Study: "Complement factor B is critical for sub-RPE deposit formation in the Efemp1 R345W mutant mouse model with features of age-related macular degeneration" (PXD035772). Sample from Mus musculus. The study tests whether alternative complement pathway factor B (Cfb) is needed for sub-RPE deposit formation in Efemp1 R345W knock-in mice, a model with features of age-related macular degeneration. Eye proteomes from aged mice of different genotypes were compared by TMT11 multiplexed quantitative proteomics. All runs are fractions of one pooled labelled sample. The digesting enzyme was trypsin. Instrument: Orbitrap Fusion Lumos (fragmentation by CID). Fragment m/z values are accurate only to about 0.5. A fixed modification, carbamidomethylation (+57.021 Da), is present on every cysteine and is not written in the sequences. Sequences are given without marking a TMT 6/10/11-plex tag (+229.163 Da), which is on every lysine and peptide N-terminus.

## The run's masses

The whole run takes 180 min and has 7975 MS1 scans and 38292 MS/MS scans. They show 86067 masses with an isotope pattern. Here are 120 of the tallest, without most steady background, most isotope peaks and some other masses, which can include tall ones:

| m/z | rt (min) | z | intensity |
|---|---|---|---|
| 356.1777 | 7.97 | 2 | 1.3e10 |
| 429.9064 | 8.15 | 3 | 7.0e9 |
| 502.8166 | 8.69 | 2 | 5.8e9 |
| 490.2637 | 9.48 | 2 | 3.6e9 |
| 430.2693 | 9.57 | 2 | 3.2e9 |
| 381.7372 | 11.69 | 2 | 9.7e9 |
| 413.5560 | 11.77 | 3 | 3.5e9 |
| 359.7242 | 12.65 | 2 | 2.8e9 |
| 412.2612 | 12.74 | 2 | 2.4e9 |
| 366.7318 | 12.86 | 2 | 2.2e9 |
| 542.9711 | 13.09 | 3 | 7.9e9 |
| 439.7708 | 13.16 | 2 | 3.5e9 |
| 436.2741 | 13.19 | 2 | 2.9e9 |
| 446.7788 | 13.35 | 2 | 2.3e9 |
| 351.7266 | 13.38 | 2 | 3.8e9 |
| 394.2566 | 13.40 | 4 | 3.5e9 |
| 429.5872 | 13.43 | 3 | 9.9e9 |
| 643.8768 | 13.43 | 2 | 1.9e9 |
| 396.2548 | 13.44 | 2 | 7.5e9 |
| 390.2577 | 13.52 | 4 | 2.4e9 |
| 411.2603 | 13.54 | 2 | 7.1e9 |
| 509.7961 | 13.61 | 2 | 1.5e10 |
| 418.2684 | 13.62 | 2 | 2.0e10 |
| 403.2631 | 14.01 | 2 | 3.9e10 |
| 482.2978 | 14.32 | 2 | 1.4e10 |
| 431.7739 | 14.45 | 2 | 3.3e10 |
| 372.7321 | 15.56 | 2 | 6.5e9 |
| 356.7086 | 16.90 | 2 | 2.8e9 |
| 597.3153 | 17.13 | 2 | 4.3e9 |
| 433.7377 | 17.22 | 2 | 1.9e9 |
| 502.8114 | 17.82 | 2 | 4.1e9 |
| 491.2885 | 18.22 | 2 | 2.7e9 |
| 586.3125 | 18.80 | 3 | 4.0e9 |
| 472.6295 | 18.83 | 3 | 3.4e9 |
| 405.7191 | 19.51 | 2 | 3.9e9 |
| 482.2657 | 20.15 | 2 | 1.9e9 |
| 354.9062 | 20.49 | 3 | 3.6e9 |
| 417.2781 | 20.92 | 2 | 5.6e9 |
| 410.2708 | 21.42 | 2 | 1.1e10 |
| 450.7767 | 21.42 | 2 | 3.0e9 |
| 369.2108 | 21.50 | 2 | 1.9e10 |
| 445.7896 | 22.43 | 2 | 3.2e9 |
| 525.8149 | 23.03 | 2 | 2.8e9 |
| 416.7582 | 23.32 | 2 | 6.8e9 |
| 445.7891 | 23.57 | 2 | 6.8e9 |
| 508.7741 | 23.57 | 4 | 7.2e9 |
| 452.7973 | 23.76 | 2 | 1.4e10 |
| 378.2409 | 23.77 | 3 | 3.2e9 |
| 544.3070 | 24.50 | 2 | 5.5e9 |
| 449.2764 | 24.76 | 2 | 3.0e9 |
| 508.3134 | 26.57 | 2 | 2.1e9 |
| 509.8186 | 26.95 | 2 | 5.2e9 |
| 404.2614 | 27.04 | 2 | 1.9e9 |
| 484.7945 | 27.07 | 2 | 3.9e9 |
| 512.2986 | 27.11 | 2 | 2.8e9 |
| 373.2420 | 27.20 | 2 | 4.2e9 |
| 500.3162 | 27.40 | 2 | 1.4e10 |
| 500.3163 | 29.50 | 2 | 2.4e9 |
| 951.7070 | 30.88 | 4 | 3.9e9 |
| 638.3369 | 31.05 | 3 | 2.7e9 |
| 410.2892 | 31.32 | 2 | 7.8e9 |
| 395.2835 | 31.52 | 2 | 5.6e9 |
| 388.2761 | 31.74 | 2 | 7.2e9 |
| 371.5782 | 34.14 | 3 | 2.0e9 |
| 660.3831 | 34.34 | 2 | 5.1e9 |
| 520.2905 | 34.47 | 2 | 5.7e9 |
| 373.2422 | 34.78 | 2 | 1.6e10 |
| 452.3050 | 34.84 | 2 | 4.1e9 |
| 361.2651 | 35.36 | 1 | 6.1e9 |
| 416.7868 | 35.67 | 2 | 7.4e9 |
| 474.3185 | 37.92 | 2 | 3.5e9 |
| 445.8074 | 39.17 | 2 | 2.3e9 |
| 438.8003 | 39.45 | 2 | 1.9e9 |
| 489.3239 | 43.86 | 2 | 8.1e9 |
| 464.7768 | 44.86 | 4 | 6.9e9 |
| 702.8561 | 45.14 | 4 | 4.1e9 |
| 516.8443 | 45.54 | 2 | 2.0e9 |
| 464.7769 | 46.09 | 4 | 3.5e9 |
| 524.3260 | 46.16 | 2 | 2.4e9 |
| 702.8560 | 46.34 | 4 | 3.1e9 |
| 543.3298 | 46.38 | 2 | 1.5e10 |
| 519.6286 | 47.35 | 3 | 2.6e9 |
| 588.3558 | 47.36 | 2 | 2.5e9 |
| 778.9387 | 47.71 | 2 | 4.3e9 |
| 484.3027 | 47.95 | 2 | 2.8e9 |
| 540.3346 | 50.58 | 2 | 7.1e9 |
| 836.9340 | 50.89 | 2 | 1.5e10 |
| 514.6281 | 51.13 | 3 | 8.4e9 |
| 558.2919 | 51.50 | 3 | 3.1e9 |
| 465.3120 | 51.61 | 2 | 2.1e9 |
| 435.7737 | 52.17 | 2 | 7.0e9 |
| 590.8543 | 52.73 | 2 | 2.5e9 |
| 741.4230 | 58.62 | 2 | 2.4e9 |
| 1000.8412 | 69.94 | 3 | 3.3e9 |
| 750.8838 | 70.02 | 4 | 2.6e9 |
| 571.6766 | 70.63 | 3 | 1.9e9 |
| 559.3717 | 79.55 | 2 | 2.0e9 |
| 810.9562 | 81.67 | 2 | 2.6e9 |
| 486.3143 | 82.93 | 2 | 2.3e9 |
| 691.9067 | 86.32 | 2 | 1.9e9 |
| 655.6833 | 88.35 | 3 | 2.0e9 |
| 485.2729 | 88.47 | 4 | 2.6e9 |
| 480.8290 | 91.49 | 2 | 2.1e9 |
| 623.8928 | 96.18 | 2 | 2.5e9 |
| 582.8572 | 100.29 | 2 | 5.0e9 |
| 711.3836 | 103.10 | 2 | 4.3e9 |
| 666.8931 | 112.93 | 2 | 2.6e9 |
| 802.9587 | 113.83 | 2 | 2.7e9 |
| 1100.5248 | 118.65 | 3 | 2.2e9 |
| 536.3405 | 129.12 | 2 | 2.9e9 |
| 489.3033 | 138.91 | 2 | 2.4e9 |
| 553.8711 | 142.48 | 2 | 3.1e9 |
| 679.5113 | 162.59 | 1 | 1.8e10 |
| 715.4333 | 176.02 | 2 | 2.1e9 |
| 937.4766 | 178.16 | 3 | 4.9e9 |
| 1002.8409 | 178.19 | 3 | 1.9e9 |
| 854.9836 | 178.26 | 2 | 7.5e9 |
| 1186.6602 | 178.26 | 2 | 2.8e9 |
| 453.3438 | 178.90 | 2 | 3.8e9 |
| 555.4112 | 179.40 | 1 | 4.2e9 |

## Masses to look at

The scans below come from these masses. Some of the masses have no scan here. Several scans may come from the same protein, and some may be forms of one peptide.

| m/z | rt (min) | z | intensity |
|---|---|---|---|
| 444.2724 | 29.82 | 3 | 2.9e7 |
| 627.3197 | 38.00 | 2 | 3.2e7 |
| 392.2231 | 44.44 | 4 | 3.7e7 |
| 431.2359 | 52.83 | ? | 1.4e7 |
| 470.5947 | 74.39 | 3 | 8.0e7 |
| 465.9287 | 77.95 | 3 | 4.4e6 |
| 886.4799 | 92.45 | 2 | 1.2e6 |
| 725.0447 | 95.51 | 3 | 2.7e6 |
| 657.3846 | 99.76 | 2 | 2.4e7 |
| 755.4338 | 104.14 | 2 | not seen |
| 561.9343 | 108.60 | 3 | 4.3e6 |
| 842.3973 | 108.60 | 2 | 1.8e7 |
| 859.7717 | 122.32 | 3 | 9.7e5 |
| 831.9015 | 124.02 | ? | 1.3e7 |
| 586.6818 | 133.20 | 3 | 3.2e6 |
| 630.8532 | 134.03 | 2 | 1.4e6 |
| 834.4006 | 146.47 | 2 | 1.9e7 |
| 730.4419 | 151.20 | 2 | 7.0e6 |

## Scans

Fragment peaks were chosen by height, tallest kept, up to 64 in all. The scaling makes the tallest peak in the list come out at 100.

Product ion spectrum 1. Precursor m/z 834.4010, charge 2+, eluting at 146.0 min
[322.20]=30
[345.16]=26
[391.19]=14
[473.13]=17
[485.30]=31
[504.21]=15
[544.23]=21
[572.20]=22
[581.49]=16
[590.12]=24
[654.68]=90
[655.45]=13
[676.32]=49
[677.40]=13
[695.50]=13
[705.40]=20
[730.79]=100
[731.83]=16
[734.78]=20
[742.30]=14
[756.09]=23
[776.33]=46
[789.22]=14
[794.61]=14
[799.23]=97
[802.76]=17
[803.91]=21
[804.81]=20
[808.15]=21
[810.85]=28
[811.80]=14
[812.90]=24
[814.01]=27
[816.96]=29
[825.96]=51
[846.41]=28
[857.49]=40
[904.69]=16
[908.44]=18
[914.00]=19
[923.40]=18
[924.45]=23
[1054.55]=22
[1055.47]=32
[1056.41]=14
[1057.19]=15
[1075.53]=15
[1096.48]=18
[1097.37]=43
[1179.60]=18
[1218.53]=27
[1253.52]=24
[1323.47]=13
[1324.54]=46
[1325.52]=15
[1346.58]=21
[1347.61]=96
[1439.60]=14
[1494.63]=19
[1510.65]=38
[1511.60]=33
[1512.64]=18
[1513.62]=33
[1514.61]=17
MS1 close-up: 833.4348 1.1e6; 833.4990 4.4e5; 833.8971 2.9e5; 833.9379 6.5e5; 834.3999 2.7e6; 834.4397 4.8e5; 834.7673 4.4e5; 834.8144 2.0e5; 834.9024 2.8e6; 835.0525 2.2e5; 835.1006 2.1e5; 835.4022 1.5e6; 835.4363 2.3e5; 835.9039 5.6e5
Peak labels:
322.20 y2
908.44 y6
1096.48 y8
1323.47 y11
345.16 b1
473.13 b3
572.20 b4
923.40 b7
1054.55 b8
1346.58 b10
742.30 b6-H2O
544.23 a4
Peptide: DAGVSTYMYEFR
Assignment confidence: good, 90%

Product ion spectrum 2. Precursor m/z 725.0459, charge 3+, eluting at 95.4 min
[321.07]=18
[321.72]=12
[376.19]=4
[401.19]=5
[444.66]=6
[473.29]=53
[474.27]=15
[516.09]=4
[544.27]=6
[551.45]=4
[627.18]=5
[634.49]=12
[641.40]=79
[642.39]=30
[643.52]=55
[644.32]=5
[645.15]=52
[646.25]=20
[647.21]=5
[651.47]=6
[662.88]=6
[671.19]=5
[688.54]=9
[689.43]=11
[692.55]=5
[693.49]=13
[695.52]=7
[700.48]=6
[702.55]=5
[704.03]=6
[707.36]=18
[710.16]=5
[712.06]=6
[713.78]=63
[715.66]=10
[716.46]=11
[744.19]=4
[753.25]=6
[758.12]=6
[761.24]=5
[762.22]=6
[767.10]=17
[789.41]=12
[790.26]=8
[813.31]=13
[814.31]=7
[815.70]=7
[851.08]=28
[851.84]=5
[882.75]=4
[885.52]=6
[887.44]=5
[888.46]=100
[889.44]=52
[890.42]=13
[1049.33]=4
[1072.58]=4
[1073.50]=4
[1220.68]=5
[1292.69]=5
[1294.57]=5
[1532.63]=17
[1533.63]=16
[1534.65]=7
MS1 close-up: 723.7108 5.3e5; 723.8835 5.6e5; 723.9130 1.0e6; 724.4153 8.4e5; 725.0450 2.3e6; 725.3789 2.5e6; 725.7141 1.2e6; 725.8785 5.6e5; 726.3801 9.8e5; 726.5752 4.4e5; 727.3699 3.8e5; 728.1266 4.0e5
Peak labels:
376.19 y1
473.29 y2
544.27 y3
641.40 y4
321.07 y4++
885.52 y6
551.45 y8++
643.52 y10++
789.41 b5
888.46 b6
1072.58 b8
645.15 b10++
702.55 b11++
1532.63 b12
767.10 b12++
851.08 b14++
634.49 y10-H2O++
474.27 y2 isotope
642.39 y4 isotope
790.26 b5 isotope
889.44 b6 isotope
1533.63 b12 isotope
Peptide: ICTGQVPSSEDEPAPK
Assignment confidence: firm, 99%

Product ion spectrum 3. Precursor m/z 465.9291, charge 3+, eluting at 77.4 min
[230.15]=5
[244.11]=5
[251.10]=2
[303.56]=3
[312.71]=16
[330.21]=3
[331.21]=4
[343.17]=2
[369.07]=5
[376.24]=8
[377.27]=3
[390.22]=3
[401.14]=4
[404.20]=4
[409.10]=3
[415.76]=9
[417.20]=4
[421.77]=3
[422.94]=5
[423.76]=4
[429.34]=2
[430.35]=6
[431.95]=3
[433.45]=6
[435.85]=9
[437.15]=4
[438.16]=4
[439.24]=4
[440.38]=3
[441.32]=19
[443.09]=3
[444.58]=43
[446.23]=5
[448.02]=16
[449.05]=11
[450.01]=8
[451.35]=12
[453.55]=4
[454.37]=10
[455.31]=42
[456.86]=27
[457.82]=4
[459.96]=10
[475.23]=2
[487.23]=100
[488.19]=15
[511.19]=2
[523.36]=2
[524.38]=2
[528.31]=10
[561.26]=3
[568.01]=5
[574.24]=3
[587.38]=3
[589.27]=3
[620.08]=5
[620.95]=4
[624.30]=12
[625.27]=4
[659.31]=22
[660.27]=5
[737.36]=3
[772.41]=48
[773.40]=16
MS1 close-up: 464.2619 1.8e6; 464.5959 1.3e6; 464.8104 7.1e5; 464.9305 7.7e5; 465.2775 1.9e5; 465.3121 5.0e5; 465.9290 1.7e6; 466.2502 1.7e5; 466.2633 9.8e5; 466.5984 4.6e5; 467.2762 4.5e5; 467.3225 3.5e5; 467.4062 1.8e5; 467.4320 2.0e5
Peak labels:
390.22 y3
487.23 y4
624.30 y5
312.71 y5++
737.36 y6
343.17 b1
528.31 b3
659.31 b4
772.41 b5
455.31 b6++
454.37 y8-H2O++ or b2-NH3
459.96 precursor-H2O+++
488.19 y4 isotope
625.27 y5 isotope
660.27 b4 isotope
773.40 b5 isotope
Peptide: IQGMLHPNTR
Assignment confidence: firm, 99%

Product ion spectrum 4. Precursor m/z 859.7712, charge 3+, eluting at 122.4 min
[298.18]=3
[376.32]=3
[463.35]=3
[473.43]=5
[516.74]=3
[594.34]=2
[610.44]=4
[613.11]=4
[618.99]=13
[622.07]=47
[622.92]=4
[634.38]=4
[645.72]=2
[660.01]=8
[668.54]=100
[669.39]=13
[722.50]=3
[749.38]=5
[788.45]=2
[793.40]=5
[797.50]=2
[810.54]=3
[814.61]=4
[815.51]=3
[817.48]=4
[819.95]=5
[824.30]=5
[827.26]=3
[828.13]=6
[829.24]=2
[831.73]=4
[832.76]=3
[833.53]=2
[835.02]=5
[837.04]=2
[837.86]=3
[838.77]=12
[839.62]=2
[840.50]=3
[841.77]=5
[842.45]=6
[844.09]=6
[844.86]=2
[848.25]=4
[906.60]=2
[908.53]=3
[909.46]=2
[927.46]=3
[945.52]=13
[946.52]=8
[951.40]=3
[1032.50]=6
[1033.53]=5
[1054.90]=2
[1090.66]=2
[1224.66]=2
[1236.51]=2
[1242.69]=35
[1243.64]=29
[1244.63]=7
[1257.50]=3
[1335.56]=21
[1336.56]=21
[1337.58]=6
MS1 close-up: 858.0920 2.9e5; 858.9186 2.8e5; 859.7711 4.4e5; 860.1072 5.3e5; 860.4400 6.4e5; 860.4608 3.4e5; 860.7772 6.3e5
Peak labels:
376.32 y1
634.38 y4
749.38 y5
945.52 y7
1032.50 y8
516.74 y8++
1242.69 y10
622.07 y10++
788.45 b5
951.40 b6
1236.51 b9
618.99 b9++
1335.56 b10
668.54 b10++
927.46 y7-H2O
1224.66 y10-H2O
946.52 y7 isotope
1033.53 y8 isotope
1243.64 y10 isotope
1336.56 b10 isotope
Peptide: EPACTYGNNVPLSPVDGSNK
Assignment confidence: firm, 99%

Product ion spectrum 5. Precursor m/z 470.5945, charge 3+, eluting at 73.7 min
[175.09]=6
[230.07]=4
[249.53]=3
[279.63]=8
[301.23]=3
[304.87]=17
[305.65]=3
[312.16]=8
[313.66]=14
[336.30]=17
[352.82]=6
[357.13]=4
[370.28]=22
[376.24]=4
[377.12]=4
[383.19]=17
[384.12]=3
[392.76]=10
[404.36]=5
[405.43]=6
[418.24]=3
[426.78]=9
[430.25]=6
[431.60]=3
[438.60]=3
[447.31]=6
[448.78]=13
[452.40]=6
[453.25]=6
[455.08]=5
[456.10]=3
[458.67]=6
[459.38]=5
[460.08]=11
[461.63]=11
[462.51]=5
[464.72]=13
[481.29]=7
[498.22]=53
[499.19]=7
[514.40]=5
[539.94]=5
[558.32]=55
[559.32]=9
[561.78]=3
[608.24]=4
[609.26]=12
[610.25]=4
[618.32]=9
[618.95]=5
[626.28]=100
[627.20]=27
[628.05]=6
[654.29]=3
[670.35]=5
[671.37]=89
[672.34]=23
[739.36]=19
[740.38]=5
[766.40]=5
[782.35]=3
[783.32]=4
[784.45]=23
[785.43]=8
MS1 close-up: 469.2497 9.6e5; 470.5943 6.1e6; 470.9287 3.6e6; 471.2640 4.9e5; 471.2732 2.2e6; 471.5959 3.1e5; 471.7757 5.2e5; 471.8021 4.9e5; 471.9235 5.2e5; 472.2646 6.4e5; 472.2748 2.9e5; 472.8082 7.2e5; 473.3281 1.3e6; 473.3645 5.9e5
Peak labels:
175.09 y1
312.16 y2
383.19 y3
498.22 y4
626.28 y5
313.66 y5++
739.36 y6
370.28 y6++
426.78 y7++
301.23 b1
430.25 b2
558.32 b3
671.37 b4
336.30 b4++
784.45 b5
392.76 b5++
618.32 b9++
766.40 b5-H2O
609.26 y5-NH3 or b9-H2O++
464.72 precursor-H2O+++
384.12 y3 isotope
499.19 y4 isotope
559.32 b3 isotope
627.20 y5 isotope
672.34 b4 isotope
740.38 y6 isotope
785.43 b5 isotope
Peptide: AEQLLQDAHR
Assignment confidence: firm, 99%

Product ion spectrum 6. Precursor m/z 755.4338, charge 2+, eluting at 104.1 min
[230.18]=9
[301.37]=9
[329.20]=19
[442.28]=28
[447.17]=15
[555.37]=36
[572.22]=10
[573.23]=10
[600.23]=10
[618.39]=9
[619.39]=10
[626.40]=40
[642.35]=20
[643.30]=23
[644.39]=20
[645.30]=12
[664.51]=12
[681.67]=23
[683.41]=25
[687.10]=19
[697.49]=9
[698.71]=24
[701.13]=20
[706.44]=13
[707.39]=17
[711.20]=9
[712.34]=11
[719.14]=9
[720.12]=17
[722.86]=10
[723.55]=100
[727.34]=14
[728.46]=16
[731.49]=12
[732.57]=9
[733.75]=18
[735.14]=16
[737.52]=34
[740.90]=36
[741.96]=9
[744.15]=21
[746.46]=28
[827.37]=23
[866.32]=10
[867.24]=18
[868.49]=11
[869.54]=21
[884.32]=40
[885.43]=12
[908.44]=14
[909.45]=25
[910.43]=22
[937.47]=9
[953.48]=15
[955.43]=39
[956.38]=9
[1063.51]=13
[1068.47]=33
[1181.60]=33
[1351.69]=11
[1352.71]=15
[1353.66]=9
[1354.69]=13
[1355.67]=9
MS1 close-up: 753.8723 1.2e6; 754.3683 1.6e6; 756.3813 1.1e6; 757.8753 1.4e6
Peak labels:
447.17 y5
827.37 y9
884.32 y10
955.43 y11
1068.47 y12
1181.60 y13
329.20 b1
442.28 b2
555.37 b3
626.40 b4
683.41 b5
1063.51 b9
712.34 y8-H2O
746.46 precursor-H2O++
885.43 y10 isotope
956.38 y11 isotope
Peptide: VLLAGPGPEGGGTR
Assignment confidence: good, 90%

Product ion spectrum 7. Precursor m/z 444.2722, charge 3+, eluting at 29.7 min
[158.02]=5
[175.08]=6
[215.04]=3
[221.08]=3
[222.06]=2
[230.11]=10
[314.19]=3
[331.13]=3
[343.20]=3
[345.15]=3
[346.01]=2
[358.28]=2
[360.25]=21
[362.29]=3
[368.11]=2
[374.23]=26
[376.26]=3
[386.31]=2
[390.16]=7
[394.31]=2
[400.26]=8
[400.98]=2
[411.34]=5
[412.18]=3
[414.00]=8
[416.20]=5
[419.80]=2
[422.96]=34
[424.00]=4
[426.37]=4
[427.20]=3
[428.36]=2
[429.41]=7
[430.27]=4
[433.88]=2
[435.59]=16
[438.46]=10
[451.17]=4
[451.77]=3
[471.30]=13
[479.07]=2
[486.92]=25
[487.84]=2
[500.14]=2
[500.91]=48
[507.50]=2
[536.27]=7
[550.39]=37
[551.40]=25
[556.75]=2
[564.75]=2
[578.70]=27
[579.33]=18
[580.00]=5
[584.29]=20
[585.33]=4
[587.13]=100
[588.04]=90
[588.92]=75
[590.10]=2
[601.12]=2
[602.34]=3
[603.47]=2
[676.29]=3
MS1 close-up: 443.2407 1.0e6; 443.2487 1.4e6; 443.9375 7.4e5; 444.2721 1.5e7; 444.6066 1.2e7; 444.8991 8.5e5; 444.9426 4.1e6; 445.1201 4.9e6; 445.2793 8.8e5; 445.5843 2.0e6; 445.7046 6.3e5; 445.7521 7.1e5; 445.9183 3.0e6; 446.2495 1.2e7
Peak labels:
175.08 y1
331.13 y3
584.29 y6
471.30 y7++
390.16 b1
374.23 b2++
422.96 b3++
500.91 b5++
550.39 b6++
578.70 b7++
438.46 precursor-H2O+++
585.33 y6 isotope
Peptide: CKPGVVGR
Assignment confidence: firm, 99%

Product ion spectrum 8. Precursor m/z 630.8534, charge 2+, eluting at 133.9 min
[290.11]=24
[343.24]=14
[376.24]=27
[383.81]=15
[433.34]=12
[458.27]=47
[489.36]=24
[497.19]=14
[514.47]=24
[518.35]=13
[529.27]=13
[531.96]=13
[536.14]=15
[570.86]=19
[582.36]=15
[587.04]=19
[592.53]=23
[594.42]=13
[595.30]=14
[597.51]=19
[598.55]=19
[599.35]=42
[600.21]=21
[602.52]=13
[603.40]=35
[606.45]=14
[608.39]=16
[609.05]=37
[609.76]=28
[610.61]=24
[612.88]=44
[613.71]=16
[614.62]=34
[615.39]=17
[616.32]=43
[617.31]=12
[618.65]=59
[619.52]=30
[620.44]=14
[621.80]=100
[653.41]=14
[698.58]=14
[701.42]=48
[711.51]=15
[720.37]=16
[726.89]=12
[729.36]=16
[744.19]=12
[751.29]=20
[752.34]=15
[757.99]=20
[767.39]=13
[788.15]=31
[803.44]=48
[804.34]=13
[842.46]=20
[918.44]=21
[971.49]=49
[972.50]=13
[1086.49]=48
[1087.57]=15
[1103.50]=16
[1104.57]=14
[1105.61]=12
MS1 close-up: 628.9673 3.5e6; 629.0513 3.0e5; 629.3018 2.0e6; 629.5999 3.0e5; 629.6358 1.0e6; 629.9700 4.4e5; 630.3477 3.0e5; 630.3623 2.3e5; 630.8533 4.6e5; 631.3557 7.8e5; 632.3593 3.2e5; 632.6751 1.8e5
Peak labels:
290.11 y2
803.44 y7
918.44 y8
343.24 b1
458.27 b2
529.27 b3
616.32 b4
729.36 b5
842.46 b6
971.49 b7
1086.49 b8
621.80 precursor-H2O++
617.31 b4 isotope
804.34 y7 isotope
972.50 b7 isotope
1087.57 b8 isotope
Peptide: LDASILEDR
Assignment confidence: good, 95%

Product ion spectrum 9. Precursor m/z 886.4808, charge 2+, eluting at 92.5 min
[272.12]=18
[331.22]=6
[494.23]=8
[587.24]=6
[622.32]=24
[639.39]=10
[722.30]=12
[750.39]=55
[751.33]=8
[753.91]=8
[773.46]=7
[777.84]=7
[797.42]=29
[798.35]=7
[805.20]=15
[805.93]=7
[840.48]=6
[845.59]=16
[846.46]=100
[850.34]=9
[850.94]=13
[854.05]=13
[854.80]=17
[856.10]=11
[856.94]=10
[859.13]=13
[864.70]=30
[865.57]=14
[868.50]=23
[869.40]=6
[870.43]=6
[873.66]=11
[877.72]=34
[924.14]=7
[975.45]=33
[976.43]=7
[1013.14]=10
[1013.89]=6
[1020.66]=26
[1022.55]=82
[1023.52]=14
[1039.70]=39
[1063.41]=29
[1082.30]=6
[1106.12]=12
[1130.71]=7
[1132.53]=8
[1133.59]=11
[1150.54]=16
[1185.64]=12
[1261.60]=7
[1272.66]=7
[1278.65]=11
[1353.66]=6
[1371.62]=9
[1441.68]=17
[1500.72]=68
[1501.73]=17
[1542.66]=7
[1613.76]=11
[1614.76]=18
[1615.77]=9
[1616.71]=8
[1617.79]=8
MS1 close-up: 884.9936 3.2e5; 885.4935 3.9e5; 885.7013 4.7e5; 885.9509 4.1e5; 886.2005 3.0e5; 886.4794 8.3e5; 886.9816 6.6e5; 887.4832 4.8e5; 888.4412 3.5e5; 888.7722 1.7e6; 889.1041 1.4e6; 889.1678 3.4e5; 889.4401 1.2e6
Peak labels:
272.12 y2
587.24 y5
797.42 y7
1022.55 y9
1150.54 y10
1278.65 y11
1441.68 y12
331.22 b1
494.23 b2
622.32 b3
750.39 b4
975.45 b6
1185.64 b8
1272.66 b9
1371.62 b10
1500.72 b11
1132.53 y10-H2O
1133.59 y10-NH3
1261.60 y11-NH3
1353.66 b10-H2O
722.30 a4
877.72 precursor-H2O++
751.33 b4 isotope
798.35 y7 isotope
976.43 b6 isotope
1023.52 y9 isotope
1501.73 b11 isotope
Peptide: TYQQPQPLSVEPR
Assignment confidence: firm, 99%

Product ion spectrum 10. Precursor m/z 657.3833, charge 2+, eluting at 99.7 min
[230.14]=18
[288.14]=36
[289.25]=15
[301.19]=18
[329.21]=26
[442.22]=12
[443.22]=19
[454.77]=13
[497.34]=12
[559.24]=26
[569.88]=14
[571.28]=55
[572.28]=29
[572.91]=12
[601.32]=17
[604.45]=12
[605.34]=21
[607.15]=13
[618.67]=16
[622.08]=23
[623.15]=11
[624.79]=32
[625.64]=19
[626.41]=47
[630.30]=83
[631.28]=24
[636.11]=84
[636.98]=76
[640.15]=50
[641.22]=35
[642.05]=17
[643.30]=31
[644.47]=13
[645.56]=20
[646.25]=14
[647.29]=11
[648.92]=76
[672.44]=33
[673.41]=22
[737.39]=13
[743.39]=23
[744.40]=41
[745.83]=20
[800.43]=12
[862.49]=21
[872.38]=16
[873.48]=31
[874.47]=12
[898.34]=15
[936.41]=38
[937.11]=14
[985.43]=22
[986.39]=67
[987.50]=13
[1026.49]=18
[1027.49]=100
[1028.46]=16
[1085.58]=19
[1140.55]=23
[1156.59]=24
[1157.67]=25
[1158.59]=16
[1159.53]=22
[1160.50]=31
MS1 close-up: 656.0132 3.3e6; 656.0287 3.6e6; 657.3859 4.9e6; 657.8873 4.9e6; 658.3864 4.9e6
Peak labels:
288.14 y2
743.39 y6
872.38 y7
985.43 y8
329.21 b1
442.22 b2
571.28 b3
672.44 b4
1026.49 b7
301.19 a1
Peptide: VLETPQEIR
Assignment confidence: good, 95%

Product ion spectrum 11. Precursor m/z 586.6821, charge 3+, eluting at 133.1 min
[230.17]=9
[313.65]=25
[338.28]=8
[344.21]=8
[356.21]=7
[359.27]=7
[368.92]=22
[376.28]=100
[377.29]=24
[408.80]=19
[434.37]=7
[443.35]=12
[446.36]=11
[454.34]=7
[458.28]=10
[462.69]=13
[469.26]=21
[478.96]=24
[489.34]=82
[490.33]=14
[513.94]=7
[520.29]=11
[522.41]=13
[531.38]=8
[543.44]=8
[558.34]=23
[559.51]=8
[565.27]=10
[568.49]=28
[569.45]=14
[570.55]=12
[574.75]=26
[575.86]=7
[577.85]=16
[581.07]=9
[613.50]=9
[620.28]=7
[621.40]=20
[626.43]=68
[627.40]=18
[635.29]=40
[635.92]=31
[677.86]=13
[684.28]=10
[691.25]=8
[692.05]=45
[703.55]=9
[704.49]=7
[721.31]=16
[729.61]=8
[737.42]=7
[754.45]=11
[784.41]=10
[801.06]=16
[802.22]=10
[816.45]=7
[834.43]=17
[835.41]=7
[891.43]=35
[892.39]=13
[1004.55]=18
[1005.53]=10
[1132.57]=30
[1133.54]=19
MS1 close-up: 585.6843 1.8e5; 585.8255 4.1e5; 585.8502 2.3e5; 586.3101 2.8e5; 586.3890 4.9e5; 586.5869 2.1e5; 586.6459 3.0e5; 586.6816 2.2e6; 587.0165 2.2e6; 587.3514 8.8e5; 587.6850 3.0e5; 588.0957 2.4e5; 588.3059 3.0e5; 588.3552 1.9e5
Peak labels:
376.28 y1
489.34 y2
626.43 y3
754.45 y4
434.37 y5++
462.69 y6++
620.28 b3
721.31 b4
834.43 b5
891.43 b6
446.36 b6++
1004.55 b7
1132.57 b8
635.29 b9++
692.05 b10++
359.27 y1-NH3
737.42 y4-NH3
816.45 b5-H2O
408.80 b5-H2O++
490.33 y2 isotope
627.40 y3 isotope
835.41 b5 isotope
892.39 b6 isotope
1005.53 b7 isotope
1133.54 b8 isotope
Peptide: FNETIGLQHIK
Assignment confidence: firm, 99%

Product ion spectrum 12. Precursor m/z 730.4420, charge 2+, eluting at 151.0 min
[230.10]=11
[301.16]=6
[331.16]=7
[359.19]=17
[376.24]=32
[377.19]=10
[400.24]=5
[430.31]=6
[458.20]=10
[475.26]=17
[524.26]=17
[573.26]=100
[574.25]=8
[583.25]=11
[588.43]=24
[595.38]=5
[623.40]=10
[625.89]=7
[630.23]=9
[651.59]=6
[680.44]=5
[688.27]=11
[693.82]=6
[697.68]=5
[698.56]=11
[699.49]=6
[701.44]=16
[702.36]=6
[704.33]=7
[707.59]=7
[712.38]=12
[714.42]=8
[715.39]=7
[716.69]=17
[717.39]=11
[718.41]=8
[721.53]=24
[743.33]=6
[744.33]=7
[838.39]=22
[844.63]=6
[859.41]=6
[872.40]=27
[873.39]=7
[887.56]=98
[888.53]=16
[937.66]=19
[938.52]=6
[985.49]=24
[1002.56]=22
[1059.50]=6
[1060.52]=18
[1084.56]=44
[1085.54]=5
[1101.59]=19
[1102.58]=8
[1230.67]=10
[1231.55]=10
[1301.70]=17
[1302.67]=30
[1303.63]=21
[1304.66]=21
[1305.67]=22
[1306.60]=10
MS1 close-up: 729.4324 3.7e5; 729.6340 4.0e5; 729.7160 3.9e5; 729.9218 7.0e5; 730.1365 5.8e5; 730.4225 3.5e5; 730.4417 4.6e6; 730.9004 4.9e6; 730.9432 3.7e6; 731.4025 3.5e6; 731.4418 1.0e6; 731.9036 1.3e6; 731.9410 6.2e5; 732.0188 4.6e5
Peak labels:
376.24 y1
475.26 y2
588.43 y3
717.39 y4
887.56 y6
1002.56 y7
1101.59 y8
359.19 b1
458.20 b2
573.26 b3
630.23 b4
743.33 b5
872.40 b6
985.49 b7
1084.56 b8
331.16 a1
430.31 a2
721.53 precursor-H2O++
377.19 y1 isotope
574.25 b3 isotope
873.39 b6 isotope
888.53 y6 isotope
1085.54 b8 isotope
1102.58 y8 isotope
Peptide: EVDGLELVK
Assignment confidence: firm, 99%

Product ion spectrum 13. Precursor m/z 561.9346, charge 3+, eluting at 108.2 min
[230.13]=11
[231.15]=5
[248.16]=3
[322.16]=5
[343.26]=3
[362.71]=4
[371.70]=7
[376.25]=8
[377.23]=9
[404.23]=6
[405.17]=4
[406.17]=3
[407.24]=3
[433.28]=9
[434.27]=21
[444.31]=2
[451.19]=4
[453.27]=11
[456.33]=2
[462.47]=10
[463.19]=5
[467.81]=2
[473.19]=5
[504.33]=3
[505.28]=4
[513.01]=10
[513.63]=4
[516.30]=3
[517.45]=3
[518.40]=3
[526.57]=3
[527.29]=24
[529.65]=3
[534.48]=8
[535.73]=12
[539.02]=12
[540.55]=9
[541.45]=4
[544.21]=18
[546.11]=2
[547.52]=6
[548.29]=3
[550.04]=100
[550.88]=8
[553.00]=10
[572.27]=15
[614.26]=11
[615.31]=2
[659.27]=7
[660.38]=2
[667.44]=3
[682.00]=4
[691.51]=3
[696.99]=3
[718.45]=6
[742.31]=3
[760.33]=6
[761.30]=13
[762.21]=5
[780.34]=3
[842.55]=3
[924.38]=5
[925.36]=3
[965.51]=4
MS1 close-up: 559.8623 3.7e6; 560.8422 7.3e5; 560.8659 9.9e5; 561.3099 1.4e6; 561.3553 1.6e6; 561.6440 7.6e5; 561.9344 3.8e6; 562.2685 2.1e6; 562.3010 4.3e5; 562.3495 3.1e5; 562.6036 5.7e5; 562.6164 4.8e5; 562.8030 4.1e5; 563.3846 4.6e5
Compared with scan 1, this peptide measures about 15.99 Da heavier. Shared peaks include that scan's b3, b4 and y2. Shifted by that mass: scan 1's y6 to 924.38.
Peak labels:
322.16 y2
451.19 y3
614.26 y4
761.30 y5
924.38 y6
513.01 y7++
473.19 b3
572.27 b4
659.27 b5
760.33 b6
535.73 b8++
742.31 b6-H2O
453.27 b7-H2O++
544.21 a4
462.47 b7++ or y6++
615.31 y4 isotope
660.38 b5 isotope
762.21 y5 isotope
925.36 y6 isotope
Peptide: DAGVSTYM(ox)YEFR
Assignment confidence: firm, 99%

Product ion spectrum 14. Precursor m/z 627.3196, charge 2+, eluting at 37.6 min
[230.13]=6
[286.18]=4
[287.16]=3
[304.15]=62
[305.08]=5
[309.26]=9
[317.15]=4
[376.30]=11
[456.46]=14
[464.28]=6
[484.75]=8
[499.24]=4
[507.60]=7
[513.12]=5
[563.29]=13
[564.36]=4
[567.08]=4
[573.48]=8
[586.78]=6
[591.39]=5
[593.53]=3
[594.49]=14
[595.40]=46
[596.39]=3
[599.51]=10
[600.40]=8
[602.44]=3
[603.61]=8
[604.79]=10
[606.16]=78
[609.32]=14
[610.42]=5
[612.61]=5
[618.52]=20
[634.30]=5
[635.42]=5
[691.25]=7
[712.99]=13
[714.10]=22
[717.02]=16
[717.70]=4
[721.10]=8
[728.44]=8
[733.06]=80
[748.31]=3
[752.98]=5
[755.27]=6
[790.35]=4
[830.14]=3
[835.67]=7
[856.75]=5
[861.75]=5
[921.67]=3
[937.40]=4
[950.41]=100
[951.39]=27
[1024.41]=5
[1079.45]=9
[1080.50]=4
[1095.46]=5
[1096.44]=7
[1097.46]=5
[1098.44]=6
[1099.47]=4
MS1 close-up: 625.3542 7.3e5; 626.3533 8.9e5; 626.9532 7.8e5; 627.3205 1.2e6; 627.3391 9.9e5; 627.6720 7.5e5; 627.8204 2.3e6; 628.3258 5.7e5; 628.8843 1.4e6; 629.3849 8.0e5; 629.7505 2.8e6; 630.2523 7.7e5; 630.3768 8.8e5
Peak labels:
304.15 y2
691.25 y6
790.35 y7
937.40 y8
317.15 b1
464.28 b2
563.29 b3
634.30 b4
950.41 b7
1079.45 b8
286.18 y2-H2O
618.52 precursor-H2O++
564.36 b3 isotope
951.39 b7 isotope
1080.50 b8 isotope
Peptide: SFVASNDER
Assignment confidence: firm, 99%

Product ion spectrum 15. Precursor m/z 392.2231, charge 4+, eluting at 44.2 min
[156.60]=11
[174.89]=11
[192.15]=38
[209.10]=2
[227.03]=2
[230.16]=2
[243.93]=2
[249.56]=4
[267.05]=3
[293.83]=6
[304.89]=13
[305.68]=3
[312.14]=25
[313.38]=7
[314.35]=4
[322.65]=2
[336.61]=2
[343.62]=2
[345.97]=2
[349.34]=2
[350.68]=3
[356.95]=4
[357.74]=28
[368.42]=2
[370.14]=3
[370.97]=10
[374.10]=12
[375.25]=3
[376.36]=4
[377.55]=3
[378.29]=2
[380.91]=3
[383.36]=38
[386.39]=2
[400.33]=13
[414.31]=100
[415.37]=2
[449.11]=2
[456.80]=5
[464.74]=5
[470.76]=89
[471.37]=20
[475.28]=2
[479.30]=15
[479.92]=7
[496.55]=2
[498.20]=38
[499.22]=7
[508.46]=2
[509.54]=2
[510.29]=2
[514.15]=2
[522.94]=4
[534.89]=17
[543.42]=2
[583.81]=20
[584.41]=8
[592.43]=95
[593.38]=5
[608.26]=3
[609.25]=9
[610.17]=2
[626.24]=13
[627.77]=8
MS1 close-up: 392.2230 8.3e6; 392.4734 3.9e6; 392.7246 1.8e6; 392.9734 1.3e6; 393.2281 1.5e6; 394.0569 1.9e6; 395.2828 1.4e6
Against scan 5, this peptide measures about 156.10 Da heavier. Shared peaks include scan 5's y2, y3, y4, y5 and y6++. Shifted by that mass, divided by the ion's charge: that scan's b4++ to 414.31 (b5++ here), b5++ to 470.76 (b6++ here).
Peak labels:
312.14 y2
156.60 y2++
383.36 y3
192.15 y3++
498.20 y4
626.24 y5
370.14 y6++
357.74 b4++
414.31 b5++
470.76 b6++
534.89 b7++
592.43 b8++
627.77 b9++
608.26 y5-H2O
609.25 y5-NH3
583.81 b8-NH3++ or b8-H2O++
499.22 y4 isotope
610.17 y5-NH3 isotope
Peptide: RAEQLLQDAHR
Assignment confidence: firm, 99%

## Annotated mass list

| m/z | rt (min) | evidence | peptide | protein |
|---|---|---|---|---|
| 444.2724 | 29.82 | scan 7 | CKPGVVGR | Lamb2 |
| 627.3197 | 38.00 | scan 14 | SFVASNDER | Plxnb2 |
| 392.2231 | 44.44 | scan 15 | RAEQLLQDAHR | Lamb2 |
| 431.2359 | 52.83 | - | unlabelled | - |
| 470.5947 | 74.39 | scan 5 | AEQLLQDAHR | Lamb2 |
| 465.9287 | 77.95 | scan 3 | IQGMLHPNTR | Lamb2 |
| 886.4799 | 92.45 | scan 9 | TYQQPQPLSVEPR | Plxnb2 |
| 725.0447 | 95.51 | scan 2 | ICTGQVPSSEDEPAPK | Dido1 |
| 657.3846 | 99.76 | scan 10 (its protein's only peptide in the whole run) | VLETPQEIR | Nat10 (rests on one peptide) |
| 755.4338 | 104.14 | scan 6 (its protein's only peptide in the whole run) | VLLAGPGPEGGGTR | Ankrd33b (rests on one peptide) |
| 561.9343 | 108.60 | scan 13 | DAGVSTYM(ox)YEFR | Ces1c |
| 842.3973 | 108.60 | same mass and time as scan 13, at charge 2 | DAGVSTYM(ox)YEFR | Ces1c |
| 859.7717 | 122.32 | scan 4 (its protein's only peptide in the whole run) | EPACTYGNNVPLSPVDGSNK | Cobll1 (rests on one peptide) |
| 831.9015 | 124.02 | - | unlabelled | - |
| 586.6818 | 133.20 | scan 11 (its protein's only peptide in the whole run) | FNETIGLQHIK | Pgs1 (rests on one peptide) |
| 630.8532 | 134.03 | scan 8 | LDASILEDR | Dpf2 |
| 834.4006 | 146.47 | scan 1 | DAGVSTYMYEFR | Ces1c |
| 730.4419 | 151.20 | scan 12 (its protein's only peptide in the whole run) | EVDGLELVK | Cacna2d4 (rests on one peptide) |

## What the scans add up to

- Scans 3, 5, 7 and 15: 4 peptides of Laminin subunit beta-2 (Lamb2, Q61292). These scans cover residues 667-676, 805-812 and 1583-1593 of its 1799 residues.
- Scans 9 and 14: 2 peptides of Plexin-B2 (Plxnb2, B2RXS4). These scans cover residues 142-150 and 894-906 of its 1842 residues.